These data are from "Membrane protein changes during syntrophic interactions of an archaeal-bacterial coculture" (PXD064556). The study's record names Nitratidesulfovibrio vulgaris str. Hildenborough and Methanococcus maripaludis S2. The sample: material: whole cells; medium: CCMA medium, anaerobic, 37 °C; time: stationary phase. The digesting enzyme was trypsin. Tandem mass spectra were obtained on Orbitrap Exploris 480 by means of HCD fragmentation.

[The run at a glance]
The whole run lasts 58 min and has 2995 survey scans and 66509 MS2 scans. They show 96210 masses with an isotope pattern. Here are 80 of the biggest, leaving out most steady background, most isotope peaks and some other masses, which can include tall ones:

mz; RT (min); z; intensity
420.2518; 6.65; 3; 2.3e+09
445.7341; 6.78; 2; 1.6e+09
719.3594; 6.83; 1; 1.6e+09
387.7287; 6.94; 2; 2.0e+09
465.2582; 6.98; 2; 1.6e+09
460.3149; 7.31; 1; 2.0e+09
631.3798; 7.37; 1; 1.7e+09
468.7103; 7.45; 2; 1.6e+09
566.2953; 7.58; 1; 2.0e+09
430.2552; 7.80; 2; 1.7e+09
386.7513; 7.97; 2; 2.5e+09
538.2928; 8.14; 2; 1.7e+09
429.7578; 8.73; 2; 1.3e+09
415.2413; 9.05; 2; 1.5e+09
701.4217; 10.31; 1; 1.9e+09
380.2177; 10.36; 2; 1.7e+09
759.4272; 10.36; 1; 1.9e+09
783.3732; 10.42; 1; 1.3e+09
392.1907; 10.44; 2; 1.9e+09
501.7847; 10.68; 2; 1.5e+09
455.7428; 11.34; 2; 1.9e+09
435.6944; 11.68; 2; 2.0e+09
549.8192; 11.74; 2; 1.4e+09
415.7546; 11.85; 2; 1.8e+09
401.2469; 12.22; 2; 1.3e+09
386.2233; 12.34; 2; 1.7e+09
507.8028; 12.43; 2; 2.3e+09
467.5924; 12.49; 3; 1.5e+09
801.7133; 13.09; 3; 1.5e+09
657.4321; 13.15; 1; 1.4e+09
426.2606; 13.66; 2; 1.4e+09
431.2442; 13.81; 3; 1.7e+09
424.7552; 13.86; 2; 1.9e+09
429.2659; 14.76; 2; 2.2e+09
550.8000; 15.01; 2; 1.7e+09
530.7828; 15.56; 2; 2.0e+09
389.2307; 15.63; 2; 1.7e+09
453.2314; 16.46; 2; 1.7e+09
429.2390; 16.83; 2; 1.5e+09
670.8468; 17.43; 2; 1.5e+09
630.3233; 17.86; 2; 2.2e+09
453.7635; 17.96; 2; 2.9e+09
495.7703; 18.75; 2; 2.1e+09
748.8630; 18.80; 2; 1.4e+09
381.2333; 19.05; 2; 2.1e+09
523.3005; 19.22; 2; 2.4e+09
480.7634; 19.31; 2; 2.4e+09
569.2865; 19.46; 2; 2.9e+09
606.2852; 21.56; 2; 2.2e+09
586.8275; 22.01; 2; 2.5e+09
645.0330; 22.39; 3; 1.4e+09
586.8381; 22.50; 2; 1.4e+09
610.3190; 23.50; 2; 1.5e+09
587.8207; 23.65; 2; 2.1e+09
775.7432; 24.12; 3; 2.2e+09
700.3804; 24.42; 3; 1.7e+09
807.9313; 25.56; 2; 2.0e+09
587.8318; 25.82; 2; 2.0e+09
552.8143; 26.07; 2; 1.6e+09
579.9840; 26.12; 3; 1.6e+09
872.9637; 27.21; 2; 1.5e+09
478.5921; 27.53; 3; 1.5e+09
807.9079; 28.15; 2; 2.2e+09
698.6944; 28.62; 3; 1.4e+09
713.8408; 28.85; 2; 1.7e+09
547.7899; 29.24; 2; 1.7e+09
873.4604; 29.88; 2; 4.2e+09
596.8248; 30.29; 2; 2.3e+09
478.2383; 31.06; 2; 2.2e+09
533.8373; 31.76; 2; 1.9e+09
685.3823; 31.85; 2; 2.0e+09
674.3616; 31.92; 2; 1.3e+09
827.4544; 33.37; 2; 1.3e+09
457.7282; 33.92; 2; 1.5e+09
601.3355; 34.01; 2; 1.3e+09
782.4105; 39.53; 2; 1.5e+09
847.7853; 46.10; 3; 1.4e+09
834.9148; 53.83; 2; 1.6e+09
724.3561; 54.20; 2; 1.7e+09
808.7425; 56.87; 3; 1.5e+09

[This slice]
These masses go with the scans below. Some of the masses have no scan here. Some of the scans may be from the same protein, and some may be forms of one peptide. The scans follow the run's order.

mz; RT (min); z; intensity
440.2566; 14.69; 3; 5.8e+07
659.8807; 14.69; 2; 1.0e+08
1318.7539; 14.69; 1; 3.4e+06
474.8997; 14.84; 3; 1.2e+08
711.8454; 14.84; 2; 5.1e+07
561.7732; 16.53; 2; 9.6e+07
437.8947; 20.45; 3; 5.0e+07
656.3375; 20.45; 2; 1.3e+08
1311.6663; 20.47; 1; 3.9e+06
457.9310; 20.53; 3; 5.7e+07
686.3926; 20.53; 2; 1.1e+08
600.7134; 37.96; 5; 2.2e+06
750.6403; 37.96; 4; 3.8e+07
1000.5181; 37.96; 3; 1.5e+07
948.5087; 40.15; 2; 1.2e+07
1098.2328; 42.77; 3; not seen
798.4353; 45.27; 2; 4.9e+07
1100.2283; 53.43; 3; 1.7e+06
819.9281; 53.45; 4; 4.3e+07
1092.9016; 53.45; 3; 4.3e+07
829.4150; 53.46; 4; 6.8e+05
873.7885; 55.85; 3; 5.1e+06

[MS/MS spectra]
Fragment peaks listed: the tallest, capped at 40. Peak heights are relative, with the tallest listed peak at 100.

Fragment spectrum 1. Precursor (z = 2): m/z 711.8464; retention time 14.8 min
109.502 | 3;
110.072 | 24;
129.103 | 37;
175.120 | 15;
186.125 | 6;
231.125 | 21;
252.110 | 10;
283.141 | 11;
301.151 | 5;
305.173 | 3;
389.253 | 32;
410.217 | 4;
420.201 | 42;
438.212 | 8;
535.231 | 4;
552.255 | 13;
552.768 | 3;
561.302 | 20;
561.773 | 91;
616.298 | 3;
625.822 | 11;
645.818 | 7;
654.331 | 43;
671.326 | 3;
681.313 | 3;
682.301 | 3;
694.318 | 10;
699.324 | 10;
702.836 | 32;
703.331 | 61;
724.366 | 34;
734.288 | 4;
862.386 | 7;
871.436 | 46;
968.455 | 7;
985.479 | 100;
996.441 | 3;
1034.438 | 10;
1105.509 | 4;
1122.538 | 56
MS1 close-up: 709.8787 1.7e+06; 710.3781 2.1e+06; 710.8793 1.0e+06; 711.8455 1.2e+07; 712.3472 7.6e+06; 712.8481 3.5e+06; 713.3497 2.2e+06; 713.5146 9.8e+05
Identified fragments: 175.120 is y1 | 389.253 is y3 | 561.302 is y5 | 724.366 is y6 | 871.436 is y7 | 985.479 is y8 | 1122.538 is y9 | 561.773 is y9 2+ | 625.822 is y10 2+ | 654.331 is y11 2+ | 301.151 is b3 | 438.212 is b4 | 552.255 is b5 | 699.324 is b6 | 862.386 is b7 | 1034.438 is b9 | 968.455 is y8-NH3 | 1105.509 is y9-NH3 | 552.768 is y9-H2O 2+ | 645.818 is y11-NH3 2+ | 283.141 is b3-H2O | 420.201 is b4-H2O | 535.231 is b5-NH3 | 681.313 is b6-H2O | 682.301 is b6-NH3 | 410.217 is a4 | 671.326 is a6 | 702.836 is precursor-H2O 2+ | 703.331 is precursor-NH3 2+ | 186.125 is int(GK) | 252.110 is int(HN) | 110.072 is imm. H
Shortlist:
1) DGKHNFYGDTLR | 99%

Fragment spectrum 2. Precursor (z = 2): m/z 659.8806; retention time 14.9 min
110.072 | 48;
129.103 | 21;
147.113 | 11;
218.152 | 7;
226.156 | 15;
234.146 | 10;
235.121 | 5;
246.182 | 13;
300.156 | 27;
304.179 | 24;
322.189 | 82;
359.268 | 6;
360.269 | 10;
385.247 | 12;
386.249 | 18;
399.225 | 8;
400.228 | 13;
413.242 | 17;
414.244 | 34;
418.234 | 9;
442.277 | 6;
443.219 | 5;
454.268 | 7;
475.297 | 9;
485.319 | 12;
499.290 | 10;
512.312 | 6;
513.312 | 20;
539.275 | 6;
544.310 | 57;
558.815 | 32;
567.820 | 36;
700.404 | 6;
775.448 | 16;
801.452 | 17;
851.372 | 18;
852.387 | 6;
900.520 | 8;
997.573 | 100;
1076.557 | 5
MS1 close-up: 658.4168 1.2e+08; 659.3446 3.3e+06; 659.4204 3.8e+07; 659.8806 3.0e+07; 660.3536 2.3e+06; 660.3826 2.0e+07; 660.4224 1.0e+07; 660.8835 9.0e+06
Identified fragments: 147.113 is y1 | 234.146 is y2 | 544.310 is y6 | 700.404 is y8 | 801.452 is y9 | 900.520 is y10 | 997.573 is y11 | 499.290 is y11 2+ | 567.820 is y12 2+ | 322.189 is b3 | 775.448 is b8 | 129.103 is y1-H2O | 558.815 is y12-H2O 2+ | 304.179 is b3-H2O | 235.121 is int(HP) | 454.268 is int(PVTGV) | 110.072 is imm. H
Shortlist:
1) AIHPVTGVPGGVSK | 99%

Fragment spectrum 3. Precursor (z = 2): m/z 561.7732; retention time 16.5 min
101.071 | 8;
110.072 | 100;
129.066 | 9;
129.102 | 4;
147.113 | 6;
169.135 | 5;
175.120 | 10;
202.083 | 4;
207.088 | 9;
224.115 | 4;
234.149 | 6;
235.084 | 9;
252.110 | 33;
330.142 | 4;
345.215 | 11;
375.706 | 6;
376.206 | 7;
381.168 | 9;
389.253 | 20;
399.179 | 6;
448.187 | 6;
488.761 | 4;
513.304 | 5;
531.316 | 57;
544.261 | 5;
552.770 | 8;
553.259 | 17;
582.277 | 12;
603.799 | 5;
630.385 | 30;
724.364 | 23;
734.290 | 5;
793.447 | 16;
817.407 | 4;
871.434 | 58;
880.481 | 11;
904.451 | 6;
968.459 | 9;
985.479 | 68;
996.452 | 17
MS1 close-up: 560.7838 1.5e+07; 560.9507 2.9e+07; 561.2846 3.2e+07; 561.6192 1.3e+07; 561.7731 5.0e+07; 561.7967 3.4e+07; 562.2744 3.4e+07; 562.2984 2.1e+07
Against scan 1, the neutral mass is about 300.15 Da lighter. Recurring here: scan 1's y1, y3, y6, y7 and y8. Shifted by that mass: scan 1's b5 to 252.110 (b2 here), b6 to 399.179 (b3 here), b9 to 734.290 (b6 here).
Identified fragments: 175.120 is y1 | 389.253 is y3 | 724.364 is y6 | 871.434 is y7 | 985.479 is y8 | 252.110 is b2 | 399.179 is b3 | 734.290 is b6 | 968.459 is y8-NH3 | 235.084 is b2-NH3 | 381.168 is b3-H2O | 224.115 is a2 | 552.770 is precursor-H2O 2+ | 553.259 is precursor-NH3 2+ | 110.072 is imm. H
Shortlist:
1) HNFYGDTLR | 99%
Likely also present: GANSYVPTVSK, 2+, precursor 561.79. Ions: 129.066 is b2 | 147.113 is y1 | 330.142 is b4 | 531.316 is y5 | 630.385 is y6 | 793.447 is y7 | 880.481 is y8

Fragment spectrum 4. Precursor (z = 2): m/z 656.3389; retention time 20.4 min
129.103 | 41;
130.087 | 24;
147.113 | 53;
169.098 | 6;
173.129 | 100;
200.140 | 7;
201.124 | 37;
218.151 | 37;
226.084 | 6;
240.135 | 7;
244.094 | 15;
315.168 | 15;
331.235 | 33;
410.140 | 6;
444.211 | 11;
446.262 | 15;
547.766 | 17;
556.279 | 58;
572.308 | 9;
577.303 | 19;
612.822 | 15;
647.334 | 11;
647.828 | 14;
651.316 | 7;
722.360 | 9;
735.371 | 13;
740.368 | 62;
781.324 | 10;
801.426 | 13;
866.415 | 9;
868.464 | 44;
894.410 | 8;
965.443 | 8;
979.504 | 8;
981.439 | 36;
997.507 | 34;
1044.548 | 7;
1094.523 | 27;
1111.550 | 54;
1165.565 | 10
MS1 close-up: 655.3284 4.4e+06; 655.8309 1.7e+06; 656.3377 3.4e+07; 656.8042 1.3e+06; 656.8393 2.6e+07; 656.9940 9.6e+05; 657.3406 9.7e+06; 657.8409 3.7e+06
Identified fragments: 147.113 is y1 | 218.151 is y2 | 331.235 is y3 | 446.262 is y4 | 577.303 is y5 | 740.368 is y6 | 868.464 is y7 | 997.507 is y8 | 1111.550 is y9 | 556.279 is y9 2+ | 612.822 is y10 2+ | 201.124 is b2 | 315.168 is b3 | 444.211 is b4 | 572.308 is b5 | 735.371 is b6 | 866.415 is b7 | 981.439 is b8 | 1094.523 is b9 | 547.766 is b9 2+ | 1165.565 is b10 | 129.103 is y1-H2O | 130.087 is y1-NH3 | 200.140 is y2-H2O | 722.360 is y6-H2O | 979.504 is y8-H2O | 173.129 is a2 | 647.334 is precursor-H2O 2+ | 647.828 is precursor-NH3 2+ | 226.084 is int(NE-H2O) | 244.094 is int(NE) | 410.140 is int(YMD)
Shortlist:
1) SLNEKYMDLAK | 99%

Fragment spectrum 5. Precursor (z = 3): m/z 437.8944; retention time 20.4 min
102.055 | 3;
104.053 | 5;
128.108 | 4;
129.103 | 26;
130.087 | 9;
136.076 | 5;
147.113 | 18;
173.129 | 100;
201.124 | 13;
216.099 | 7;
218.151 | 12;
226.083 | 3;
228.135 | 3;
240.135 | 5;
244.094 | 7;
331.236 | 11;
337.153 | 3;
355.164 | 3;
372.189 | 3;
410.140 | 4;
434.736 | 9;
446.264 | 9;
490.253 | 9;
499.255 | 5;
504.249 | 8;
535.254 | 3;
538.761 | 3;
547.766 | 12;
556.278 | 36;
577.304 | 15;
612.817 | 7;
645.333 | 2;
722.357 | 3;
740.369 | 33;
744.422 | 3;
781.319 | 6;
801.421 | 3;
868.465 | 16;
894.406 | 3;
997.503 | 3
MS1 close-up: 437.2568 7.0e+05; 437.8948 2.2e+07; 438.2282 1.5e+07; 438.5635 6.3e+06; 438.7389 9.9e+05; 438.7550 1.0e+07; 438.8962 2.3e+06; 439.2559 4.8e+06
The same neutral mass as scan 4, in a different charge state and at about the same time. The peaks in common include that scan's y3, y4, y5, y6, y7, y8, y9 2+ and y10 2+.
Identified fragments: 147.113 is y1 | 218.151 is y2 | 331.236 is y3 | 446.264 is y4 | 577.304 is y5 | 740.369 is y6 | 868.465 is y7 | 434.736 is y7 2+ | 997.503 is y8 | 499.255 is y8 2+ | 556.278 is y9 2+ | 612.817 is y10 2+ | 201.124 is b2 | 547.766 is b9 2+ | 129.103 is y1-H2O | 130.087 is y1-NH3 | 722.357 is y6-H2O | 490.253 is y8-H2O 2+ | 538.761 is b9-H2O 2+ | 173.129 is a2 | 216.099 is int(NE-CO) | 226.083 is int(NE-H2O) | 228.135 is int(LN) | 244.094 is int(NE) | 372.189 is int(NEK) | 410.140 is int(YMD) | 535.254 is int(NEKY) | 102.055 is imm. E | 104.053 is imm. M | 136.076 is imm. Y
Shortlist:
1) SLNEKYMDLAK | 99%

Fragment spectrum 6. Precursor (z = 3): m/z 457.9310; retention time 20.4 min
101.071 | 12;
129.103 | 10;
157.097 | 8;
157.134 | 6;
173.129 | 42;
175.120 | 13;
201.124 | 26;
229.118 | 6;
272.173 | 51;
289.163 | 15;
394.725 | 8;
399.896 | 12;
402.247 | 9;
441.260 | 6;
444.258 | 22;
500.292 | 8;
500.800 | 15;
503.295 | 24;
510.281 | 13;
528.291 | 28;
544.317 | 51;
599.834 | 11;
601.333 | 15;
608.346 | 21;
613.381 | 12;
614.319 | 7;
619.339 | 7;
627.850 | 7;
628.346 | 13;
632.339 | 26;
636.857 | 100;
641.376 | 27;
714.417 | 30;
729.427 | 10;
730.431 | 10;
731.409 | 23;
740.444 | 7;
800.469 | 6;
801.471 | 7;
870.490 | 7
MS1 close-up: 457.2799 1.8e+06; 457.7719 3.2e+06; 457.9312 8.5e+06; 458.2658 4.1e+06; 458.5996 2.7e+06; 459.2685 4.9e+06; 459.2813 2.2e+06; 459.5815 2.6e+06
Identified fragments: 175.120 is y1 | 289.163 is y3 | 402.247 is y4 | 503.295 is y5 | 632.339 is y6 | 731.409 is y7 | 608.346 is y12 2+ | 441.260 is b4 | 528.291 is b5 | 641.376 is b6 | 740.444 is b7 | 599.834 is y12-NH3 2+ | 510.281 is b5-H2O | 613.381 is a6 | 101.071 is imm. Q
Shortlist:
1) RVGQSIVETIGGR | 99%

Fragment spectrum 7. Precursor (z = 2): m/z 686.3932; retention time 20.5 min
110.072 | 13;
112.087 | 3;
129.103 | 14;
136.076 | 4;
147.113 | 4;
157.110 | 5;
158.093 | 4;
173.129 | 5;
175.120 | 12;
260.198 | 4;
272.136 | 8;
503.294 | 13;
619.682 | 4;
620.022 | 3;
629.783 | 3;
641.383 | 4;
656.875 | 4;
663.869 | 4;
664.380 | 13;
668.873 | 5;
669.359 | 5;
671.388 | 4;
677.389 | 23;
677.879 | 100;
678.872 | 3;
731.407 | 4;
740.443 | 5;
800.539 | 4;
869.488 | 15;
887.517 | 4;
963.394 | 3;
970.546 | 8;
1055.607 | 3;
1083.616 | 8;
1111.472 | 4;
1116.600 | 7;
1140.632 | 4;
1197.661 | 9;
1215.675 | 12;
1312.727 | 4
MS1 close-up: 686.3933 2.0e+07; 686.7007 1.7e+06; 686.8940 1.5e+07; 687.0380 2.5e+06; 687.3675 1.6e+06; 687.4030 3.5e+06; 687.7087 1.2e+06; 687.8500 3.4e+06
Same neutral mass as scan 6, in a different charge state and at about the same time. Recurring here: that scan's b6, b7, y1, y5 and y7.
Identified fragments: 175.120 is y1 | 503.294 is y5 | 731.407 is y7 | 1116.600 is y11 | 1215.675 is y12 | 641.383 is b6 | 740.443 is b7 | 869.488 is b8 | 970.546 is b9 | 1083.616 is b10 | 1140.632 is b11 | 1197.661 is b12 | 157.110 is y1-H2O | 158.093 is y1-NH3 | 272.136 is y3-NH3 | 677.389 is precursor-H2O 2+ | 677.879 is precursor-NH3 2+ | 112.087 is imm. R-NH3
Shortlist:
1) RVGQSIVETIGGR | 99%

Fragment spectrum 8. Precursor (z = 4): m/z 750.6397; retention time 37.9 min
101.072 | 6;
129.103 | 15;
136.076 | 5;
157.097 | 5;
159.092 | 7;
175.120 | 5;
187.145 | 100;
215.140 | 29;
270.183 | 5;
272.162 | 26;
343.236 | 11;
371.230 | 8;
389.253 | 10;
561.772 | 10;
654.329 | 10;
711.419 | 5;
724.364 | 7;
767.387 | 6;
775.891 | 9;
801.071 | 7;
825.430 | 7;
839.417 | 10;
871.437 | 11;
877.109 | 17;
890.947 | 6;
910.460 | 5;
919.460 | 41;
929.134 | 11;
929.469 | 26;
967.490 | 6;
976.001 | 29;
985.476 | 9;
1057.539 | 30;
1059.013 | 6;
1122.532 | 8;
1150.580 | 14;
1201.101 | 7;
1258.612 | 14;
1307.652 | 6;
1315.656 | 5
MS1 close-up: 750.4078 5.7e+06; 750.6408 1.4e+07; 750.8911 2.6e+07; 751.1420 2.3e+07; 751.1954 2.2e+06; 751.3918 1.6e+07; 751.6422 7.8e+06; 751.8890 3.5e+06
Relative to scan 1, the neutral mass is about 1576.85 Da heavier. Recurring here: that scan's y1, y3, y6, y7, y8, y9, y9 2+ and y11 2+.
Identified fragments: 175.120 is y1 | 389.253 is y3 | 724.364 is y6 | 871.437 is y7 | 985.476 is y8 | 1122.532 is y9 | 561.772 is y9 2+ | 1307.652 is y11 | 654.329 is y11 2+ | 775.891 is y13 2+ | 825.430 is y14 2+ | 890.947 is y15 2+ | 919.460 is y16 2+ | 976.001 is y17 2+ | 1057.539 is y18 2+ | 1150.580 is y19 2+ | 767.387 is y19 3+ | 1201.101 is y20 2+ | 801.071 is y20 3+ | 1258.612 is y21 2+ | 839.417 is y21 3+ | 877.109 is y22 3+ | 929.134 is y24 3+ | 215.140 is b2 | 272.162 is b3 | 371.230 is b4 | 910.460 is y16-H2O 2+ | 967.490 is y17-NH3 2+ | 187.145 is a2 | 343.236 is a4 | 129.103 is int(GV-CO) | 157.097 is int(GV) | 270.183 is int(LGV) | 136.076 is imm. Y | 159.092 is imm. W | 929.469 is y24 3+ 13C
Shortlist:
1) TLGVIDTWYLGMVKDGKHNFYGDTLR | 99%

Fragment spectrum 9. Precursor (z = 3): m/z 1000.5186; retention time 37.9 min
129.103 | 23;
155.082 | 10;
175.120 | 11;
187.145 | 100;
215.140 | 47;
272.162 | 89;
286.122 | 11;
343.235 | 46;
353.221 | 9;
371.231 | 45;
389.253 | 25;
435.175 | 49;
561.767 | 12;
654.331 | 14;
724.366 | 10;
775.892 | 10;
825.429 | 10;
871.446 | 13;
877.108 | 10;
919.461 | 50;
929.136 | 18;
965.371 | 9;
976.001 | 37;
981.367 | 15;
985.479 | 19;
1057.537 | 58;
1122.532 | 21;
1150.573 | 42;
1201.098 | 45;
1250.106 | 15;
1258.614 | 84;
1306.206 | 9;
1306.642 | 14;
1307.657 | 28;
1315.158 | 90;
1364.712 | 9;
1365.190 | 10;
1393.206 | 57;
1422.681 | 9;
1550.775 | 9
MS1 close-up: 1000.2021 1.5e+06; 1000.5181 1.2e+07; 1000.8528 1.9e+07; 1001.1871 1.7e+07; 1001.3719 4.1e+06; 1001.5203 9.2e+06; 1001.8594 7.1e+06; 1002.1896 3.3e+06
Same neutral mass as scan 8, in a different charge state and at about the same time. Shared peaks include that scan's y14 2+, y16 2+, y17 2+, y18 2+, y19 2+, y20 2+, y21 2+ and y24 3+.
Identified fragments: 175.120 is y1 | 389.253 is y3 | 724.366 is y6 | 985.479 is y8 | 1122.532 is y9 | 561.767 is y9 2+ | 1307.657 is y11 | 654.331 is y11 2+ | 1422.681 is y12 | 1550.775 is y13 | 775.892 is y13 2+ | 825.429 is y14 2+ | 919.461 is y16 2+ | 976.001 is y17 2+ | 1057.537 is y18 2+ | 1150.573 is y19 2+ | 1201.098 is y20 2+ | 1258.614 is y21 2+ | 1315.158 is y22 2+ | 1393.206 is y24 2+ | 929.136 is y24 3+ | 215.140 is b2 | 272.162 is b3 | 371.231 is b4 | 1250.106 is y21-NH3 2+ | 1306.642 is y22-NH3 2+ | 353.221 is b4-H2O | 187.145 is a2 | 343.235 is a4
Shortlist:
1) TLGVIDTWYLGMVKDGKHNFYGDTLR | 99%

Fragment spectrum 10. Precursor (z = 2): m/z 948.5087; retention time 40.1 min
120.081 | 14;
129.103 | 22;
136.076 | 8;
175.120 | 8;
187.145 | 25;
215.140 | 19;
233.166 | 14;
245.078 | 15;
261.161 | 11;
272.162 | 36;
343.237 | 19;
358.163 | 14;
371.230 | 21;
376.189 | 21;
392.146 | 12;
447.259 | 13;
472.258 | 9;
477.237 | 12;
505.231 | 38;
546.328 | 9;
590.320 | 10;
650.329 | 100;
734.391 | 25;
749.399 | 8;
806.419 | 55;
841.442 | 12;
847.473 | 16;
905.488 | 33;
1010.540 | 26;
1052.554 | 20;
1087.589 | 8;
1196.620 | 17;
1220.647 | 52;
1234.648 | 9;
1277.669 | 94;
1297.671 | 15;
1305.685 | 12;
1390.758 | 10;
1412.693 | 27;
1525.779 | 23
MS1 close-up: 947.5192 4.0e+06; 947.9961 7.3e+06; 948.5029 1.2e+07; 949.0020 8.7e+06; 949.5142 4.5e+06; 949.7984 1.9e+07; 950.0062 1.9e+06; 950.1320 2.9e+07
Against scan 8, the neutral mass is about 1103.53 Da lighter. The peaks in common include that scan's b2, b3 and b4.
Identified fragments: 447.259 is y4 | 546.328 is y5 | 734.391 is y7 | 847.473 is y8 | 1010.540 is y9 | 1196.620 is y10 | 1297.671 is y11 | 1412.693 is y12 | 1525.779 is y13 | 841.442 is y15 2+ | 215.140 is b2 | 272.162 is b3 | 371.230 is b4 | 129.103 is y1-H2O | 187.145 is a2 | 343.237 is a4 | 136.076 is imm. Y
Shortlist:
1) TLGVIDTWYLGMVKDGK | 99%
Likely also present: LFDEIGPAFVGVPGGYTR, 2+, precursor 948.00. Ions: 175.120 is y1 | 261.161 is b2 | 376.189 is b3 | 505.231 is b4 | 650.329 is y6 | 749.399 is y7 | 806.419 is y8 | 905.488 is y9 | 1052.554 is y10 | 1220.647 is y12 | 1277.669 is y13 | 1390.758 is y14

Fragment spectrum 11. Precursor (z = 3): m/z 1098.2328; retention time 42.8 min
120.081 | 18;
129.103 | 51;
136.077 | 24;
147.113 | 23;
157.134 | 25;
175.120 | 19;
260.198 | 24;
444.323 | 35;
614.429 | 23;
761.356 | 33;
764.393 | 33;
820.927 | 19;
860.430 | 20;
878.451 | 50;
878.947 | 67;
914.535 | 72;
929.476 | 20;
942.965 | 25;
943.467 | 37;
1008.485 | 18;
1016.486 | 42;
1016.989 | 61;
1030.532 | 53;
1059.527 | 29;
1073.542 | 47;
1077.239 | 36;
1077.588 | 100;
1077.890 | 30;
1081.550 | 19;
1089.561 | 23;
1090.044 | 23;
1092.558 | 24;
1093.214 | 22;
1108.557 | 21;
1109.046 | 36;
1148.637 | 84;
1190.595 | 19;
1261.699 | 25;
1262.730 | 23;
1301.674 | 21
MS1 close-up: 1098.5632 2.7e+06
Identified fragments: 147.113 is y1 | 260.198 is y2 | 444.323 is y4 | 614.429 is y6 | 914.535 is y9 | 1077.588 is y10 | 1148.637 is y11 | 1261.699 is y12 | 929.476 is b8 | 764.393 is b13 2+ | 820.927 is b14 2+ | 878.451 is b15 2+ | 942.965 is b16 2+ | 1016.486 is b17 2+ | 1108.557 is b19 2+ | 129.103 is y1-H2O | 157.134 is a2 | 1092.558 is precursor-NH3 3+ | 136.077 is imm. Y | 878.947 is b15 2+ 13C | 943.467 is b16 2+ 13C | 1016.989 is b17 2+ 13C
Shortlist:
1) ALSEEKRDELLNEIDEM[Oxidation]IAYGQDGIALIK | 90%

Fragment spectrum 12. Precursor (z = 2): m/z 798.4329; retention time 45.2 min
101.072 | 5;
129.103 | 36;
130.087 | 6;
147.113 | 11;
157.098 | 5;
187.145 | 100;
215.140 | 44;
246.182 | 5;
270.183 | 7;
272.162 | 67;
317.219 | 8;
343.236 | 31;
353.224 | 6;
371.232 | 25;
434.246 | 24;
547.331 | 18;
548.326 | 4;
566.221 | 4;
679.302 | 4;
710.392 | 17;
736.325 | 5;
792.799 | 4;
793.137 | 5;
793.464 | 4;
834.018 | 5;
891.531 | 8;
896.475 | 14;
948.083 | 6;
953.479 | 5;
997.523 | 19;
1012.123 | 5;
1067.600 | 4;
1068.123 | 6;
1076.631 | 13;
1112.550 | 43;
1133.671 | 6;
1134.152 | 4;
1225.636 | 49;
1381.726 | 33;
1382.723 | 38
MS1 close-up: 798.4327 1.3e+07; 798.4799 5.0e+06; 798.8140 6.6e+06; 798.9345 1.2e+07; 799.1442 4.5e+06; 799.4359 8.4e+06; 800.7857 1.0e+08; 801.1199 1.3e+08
Compared with scan 10, this peptide measures about 300.15 Da lighter. The peaks in common include scan 10's b2, b3 and b4. Shifted by that mass: that scan's y4 to 147.113 (y1 here), y5 to 246.182 (y2 here), y7 to 434.246 (y4 here), y8 to 547.331 (y5 here), y9 to 710.392 (y6 here).
Identified fragments: 147.113 is y1 | 246.182 is y2 | 434.246 is y4 | 547.331 is y5 | 710.392 is y6 | 896.475 is y7 | 997.523 is y8 | 1112.550 is y9 | 1225.636 is y10 | 1381.726 is y12 | 215.140 is b2 | 272.162 is b3 | 371.232 is b4 | 129.103 is y1-H2O | 130.087 is y1-NH3 | 353.224 is b4-H2O | 187.145 is a2 | 343.236 is a4 | 157.098 is int(GV) | 270.183 is int(LGV) | 1382.723 is y12 13C
Shortlist:
1) TLGVIDTWYLGMVK | 99%

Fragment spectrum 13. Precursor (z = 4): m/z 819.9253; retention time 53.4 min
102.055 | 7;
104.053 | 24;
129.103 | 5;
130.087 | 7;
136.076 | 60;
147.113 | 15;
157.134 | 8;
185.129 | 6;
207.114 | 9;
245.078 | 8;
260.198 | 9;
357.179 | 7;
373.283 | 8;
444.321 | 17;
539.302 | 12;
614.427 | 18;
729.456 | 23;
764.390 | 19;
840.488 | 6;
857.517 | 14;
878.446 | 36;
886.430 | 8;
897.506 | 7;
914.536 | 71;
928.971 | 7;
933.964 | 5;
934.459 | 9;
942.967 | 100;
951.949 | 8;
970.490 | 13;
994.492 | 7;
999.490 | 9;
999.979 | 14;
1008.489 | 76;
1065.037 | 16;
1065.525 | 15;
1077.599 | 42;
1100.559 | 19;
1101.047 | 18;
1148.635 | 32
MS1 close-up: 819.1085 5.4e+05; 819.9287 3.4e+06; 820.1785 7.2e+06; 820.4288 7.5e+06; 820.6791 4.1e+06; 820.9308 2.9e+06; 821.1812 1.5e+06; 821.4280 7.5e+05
Compared with scan 11, the neutral mass is about 16.00 Da lighter. Recurring here: scan 11's b16 2+, y1, y2, y4, y6, y9, y10 and y11. Moved by the same mass, divided by the ion's charge: scan 11's b17 2+ to 1008.489, b19 2+ to 1100.559.
Identified fragments: 147.113 is y1 | 260.198 is y2 | 373.283 is y3 | 444.321 is y4 | 614.427 is y6 | 729.456 is y7 | 857.517 is y8 | 914.536 is y9 | 1077.599 is y10 | 539.302 is y10 2+ | 1148.635 is y11 | 185.129 is b2 | 764.390 is b13 2+ | 878.446 is b15 2+ | 942.967 is b16 2+ | 1008.489 is b17 2+ | 1065.037 is b18 2+ | 1100.559 is b19 2+ | 129.103 is y1-H2O | 130.087 is y1-NH3 | 840.488 is y8-NH3 | 897.506 is y9-NH3 | 933.964 is b16-H2O 2+ | 934.459 is b16-NH3 2+ | 999.490 is b17-H2O 2+ | 999.979 is b17-NH3 2+ | 157.134 is a2 | 245.078 is int(DE) | 357.179 is int(LNE) | 102.055 is imm. E | 104.053 is imm. M | 136.076 is imm. Y
Shortlist:
1) ALSEEKRDELLNEIDEMIAYGQDGIALIK | 99%

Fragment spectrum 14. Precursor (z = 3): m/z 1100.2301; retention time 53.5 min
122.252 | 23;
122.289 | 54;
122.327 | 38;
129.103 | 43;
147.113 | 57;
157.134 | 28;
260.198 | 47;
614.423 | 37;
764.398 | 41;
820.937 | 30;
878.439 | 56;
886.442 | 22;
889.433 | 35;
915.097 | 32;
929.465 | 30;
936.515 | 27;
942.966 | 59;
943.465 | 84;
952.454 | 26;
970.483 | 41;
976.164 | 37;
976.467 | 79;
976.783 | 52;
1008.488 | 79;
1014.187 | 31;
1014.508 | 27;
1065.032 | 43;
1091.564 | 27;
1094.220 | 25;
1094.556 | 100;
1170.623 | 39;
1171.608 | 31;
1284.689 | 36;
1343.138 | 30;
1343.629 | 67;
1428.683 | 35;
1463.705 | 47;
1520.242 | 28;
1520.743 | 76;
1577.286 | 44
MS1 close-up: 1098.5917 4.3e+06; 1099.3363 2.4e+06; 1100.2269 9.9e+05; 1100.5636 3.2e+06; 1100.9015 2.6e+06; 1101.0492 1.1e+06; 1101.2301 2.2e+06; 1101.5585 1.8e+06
Against scan 13, this peptide measures about 22.00 Da heavier. Shared peaks include scan 13's b13 2+, b15 2+, b16 2+, b17 2+, b18 2+, y1, y2 and y6. Moved by the same mass: that scan's y9 to 936.515, y11 to 1170.623.
Identified fragments: 147.113 is y1 | 260.198 is y2 | 614.423 is y6 | 936.515 is y9 | 1170.623 is y11 | 886.442 is y16 2+ | 929.465 is b8 | 1171.608 is b10 | 1284.689 is b11 | 764.398 is b13 2+ | 820.937 is b14 2+ | 878.439 is b15 2+ | 942.966 is b16 2+ | 1008.488 is b17 2+ | 1065.032 is b18 2+ | 1343.138 is b23 2+ | 1463.705 is b26 2+ | 1520.242 is b27 2+ | 129.103 is y1-H2O | 1091.564 is b19-H2O 2+ | 157.134 is a2 | 1094.220 is precursor-H2O 3+ | 1094.556 is precursor-NH3 3+ | 943.465 is b16 2+ 13C | 1343.629 is b23 2+ 13C | 1520.743 is b27 2+ 13C
Shortlist:
1) ALSEEKRDELLNEIDEMIAYGQDGIALIK + a sodium ion in place of a proton (+21.982 Da) (site open) | 90%

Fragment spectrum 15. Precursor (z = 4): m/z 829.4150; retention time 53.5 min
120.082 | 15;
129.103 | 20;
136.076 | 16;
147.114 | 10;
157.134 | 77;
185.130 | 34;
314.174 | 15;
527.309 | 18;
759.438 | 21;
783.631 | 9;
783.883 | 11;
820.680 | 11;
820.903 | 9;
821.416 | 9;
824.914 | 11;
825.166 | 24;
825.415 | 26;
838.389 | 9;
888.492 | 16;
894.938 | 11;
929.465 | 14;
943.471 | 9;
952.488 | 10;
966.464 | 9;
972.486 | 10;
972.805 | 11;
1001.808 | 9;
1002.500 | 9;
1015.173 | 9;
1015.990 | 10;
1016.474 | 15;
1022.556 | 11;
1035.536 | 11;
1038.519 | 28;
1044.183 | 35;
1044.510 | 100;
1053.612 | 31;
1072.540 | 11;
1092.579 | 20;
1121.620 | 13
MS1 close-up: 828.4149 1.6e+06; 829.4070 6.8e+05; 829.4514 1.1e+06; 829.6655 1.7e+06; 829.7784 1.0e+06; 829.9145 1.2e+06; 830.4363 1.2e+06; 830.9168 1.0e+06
Identified fragments: 147.114 is y1 | 952.488 is y9 | 1015.990 is y18 2+ | 1072.540 is y19 2+ | 1015.173 is y26 3+ | 1044.183 is y27 3+ | 185.130 is b2 | 929.465 is b8 | 129.103 is y1-H2O | 157.134 is a2 | 824.914 is precursor-H2O 4+ | 825.166 is precursor-NH3 4+ | 136.076 is imm. Y | 825.415 is precursor-NH3 4+ 13C | 1044.510 is y27 3+ 13C
Shortlist:
1) ALSEEKRDELLNEIDEMIAYGQDGIALIK, carrying a potassium ion in place of a proton (+37.956 Da) at an undetermined site | 40%

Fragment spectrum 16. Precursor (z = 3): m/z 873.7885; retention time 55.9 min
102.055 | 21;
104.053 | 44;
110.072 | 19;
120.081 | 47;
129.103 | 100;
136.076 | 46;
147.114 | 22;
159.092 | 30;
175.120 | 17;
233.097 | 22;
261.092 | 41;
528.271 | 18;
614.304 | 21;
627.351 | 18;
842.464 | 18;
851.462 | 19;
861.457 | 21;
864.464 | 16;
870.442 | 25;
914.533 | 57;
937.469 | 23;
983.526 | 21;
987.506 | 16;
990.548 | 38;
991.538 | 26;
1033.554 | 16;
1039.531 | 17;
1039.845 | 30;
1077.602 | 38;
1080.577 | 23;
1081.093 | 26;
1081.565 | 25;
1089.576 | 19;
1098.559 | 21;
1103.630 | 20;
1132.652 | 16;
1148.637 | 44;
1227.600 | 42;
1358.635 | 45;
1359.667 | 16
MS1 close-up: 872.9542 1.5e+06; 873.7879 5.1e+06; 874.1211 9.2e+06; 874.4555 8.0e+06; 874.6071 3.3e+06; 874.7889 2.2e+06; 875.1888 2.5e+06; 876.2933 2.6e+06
Compared with scan 13, the neutral mass is about 657.33 Da lighter. Recurring here: that scan's y1, y9, y10 and y11. Shifted by that mass, divided by the ion's charge: scan 13's b16 2+ to 614.304 (b10 2+ here).
Identified fragments: 147.114 is y1 | 914.533 is y9 | 1077.602 is y10 | 1148.637 is y11 | 627.351 is b5 | 870.442 is b7 | 983.526 is b8 | 1098.559 is b9 | 1227.600 is b10 | 614.304 is b10 2+ | 1358.635 is b11 | 129.103 is y1-H2O | 102.055 is imm. E | 104.053 is imm. M | 136.076 is imm. Y
Shortlist:
1) RDELLNEIDEMIAYGQDGIALIK | 90%

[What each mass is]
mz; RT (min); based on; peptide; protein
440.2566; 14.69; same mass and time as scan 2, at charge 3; AIHPVTGVPGGVSK; vhuA
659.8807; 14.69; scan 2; AIHPVTGVPGGVSK; vhuA
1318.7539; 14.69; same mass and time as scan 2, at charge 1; AIHPVTGVPGGVSK; vhuA
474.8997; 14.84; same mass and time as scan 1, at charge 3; DGKHNFYGDTLR; vhuA
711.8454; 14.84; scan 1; DGKHNFYGDTLR; vhuA
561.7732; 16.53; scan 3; HNFYGDTLR; vhuA
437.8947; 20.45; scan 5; SLNEKYMDLAK; vhuA
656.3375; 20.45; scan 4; SLNEKYMDLAK; vhuA
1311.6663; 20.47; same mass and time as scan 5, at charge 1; SLNEKYMDLAK; vhuA
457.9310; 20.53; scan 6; RVGQSIVETIGGR; vhuA
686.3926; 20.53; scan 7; RVGQSIVETIGGR; vhuA
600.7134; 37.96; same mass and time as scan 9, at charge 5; TLGVIDTWYLGMVKDGKHNFYGDTLR; vhuA
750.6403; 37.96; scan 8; TLGVIDTWYLGMVKDGKHNFYGDTLR; vhuA
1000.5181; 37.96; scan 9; TLGVIDTWYLGMVKDGKHNFYGDTLR; vhuA
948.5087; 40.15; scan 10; TLGVIDTWYLGMVKDGK; vhuA
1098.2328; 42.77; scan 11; ALSEEKRDELLNEIDEM[Oxidation]IAYGQDGIALIK; vhuA
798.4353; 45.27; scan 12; TLGVIDTWYLGMVK; vhuA
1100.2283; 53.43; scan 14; ALSEEKRDELLNEIDEMIAYGQDGIALIK with a sodium ion in place of a proton (+21.982 Da) (unlocalised); vhuA
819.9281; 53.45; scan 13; ALSEEKRDELLNEIDEMIAYGQDGIALIK; vhuA
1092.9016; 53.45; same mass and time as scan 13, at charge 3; ALSEEKRDELLNEIDEMIAYGQDGIALIK; vhuA
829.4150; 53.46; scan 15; ALSEEKRDELLNEIDEMIAYGQDGIALIK with a potassium ion in place of a proton (+37.956 Da) (unlocalised) (only a guess); vhuA, if the peptide is right
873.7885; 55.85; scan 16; RDELLNEIDEMIAYGQDGIALIK; vhuA

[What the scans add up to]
- Scans 1, 2, 3, 4, 5, 6, 7, 8, 9, 10, 11, 12, 13, 14 and 16: 10 peptides of F420-non-reducing hydrogenase subunit alpha (vhuA, Q6LWL5, Methanococcus maripaludis). These scans cover residues 148-240 of its 418 residues. Scan 15 may belong here too.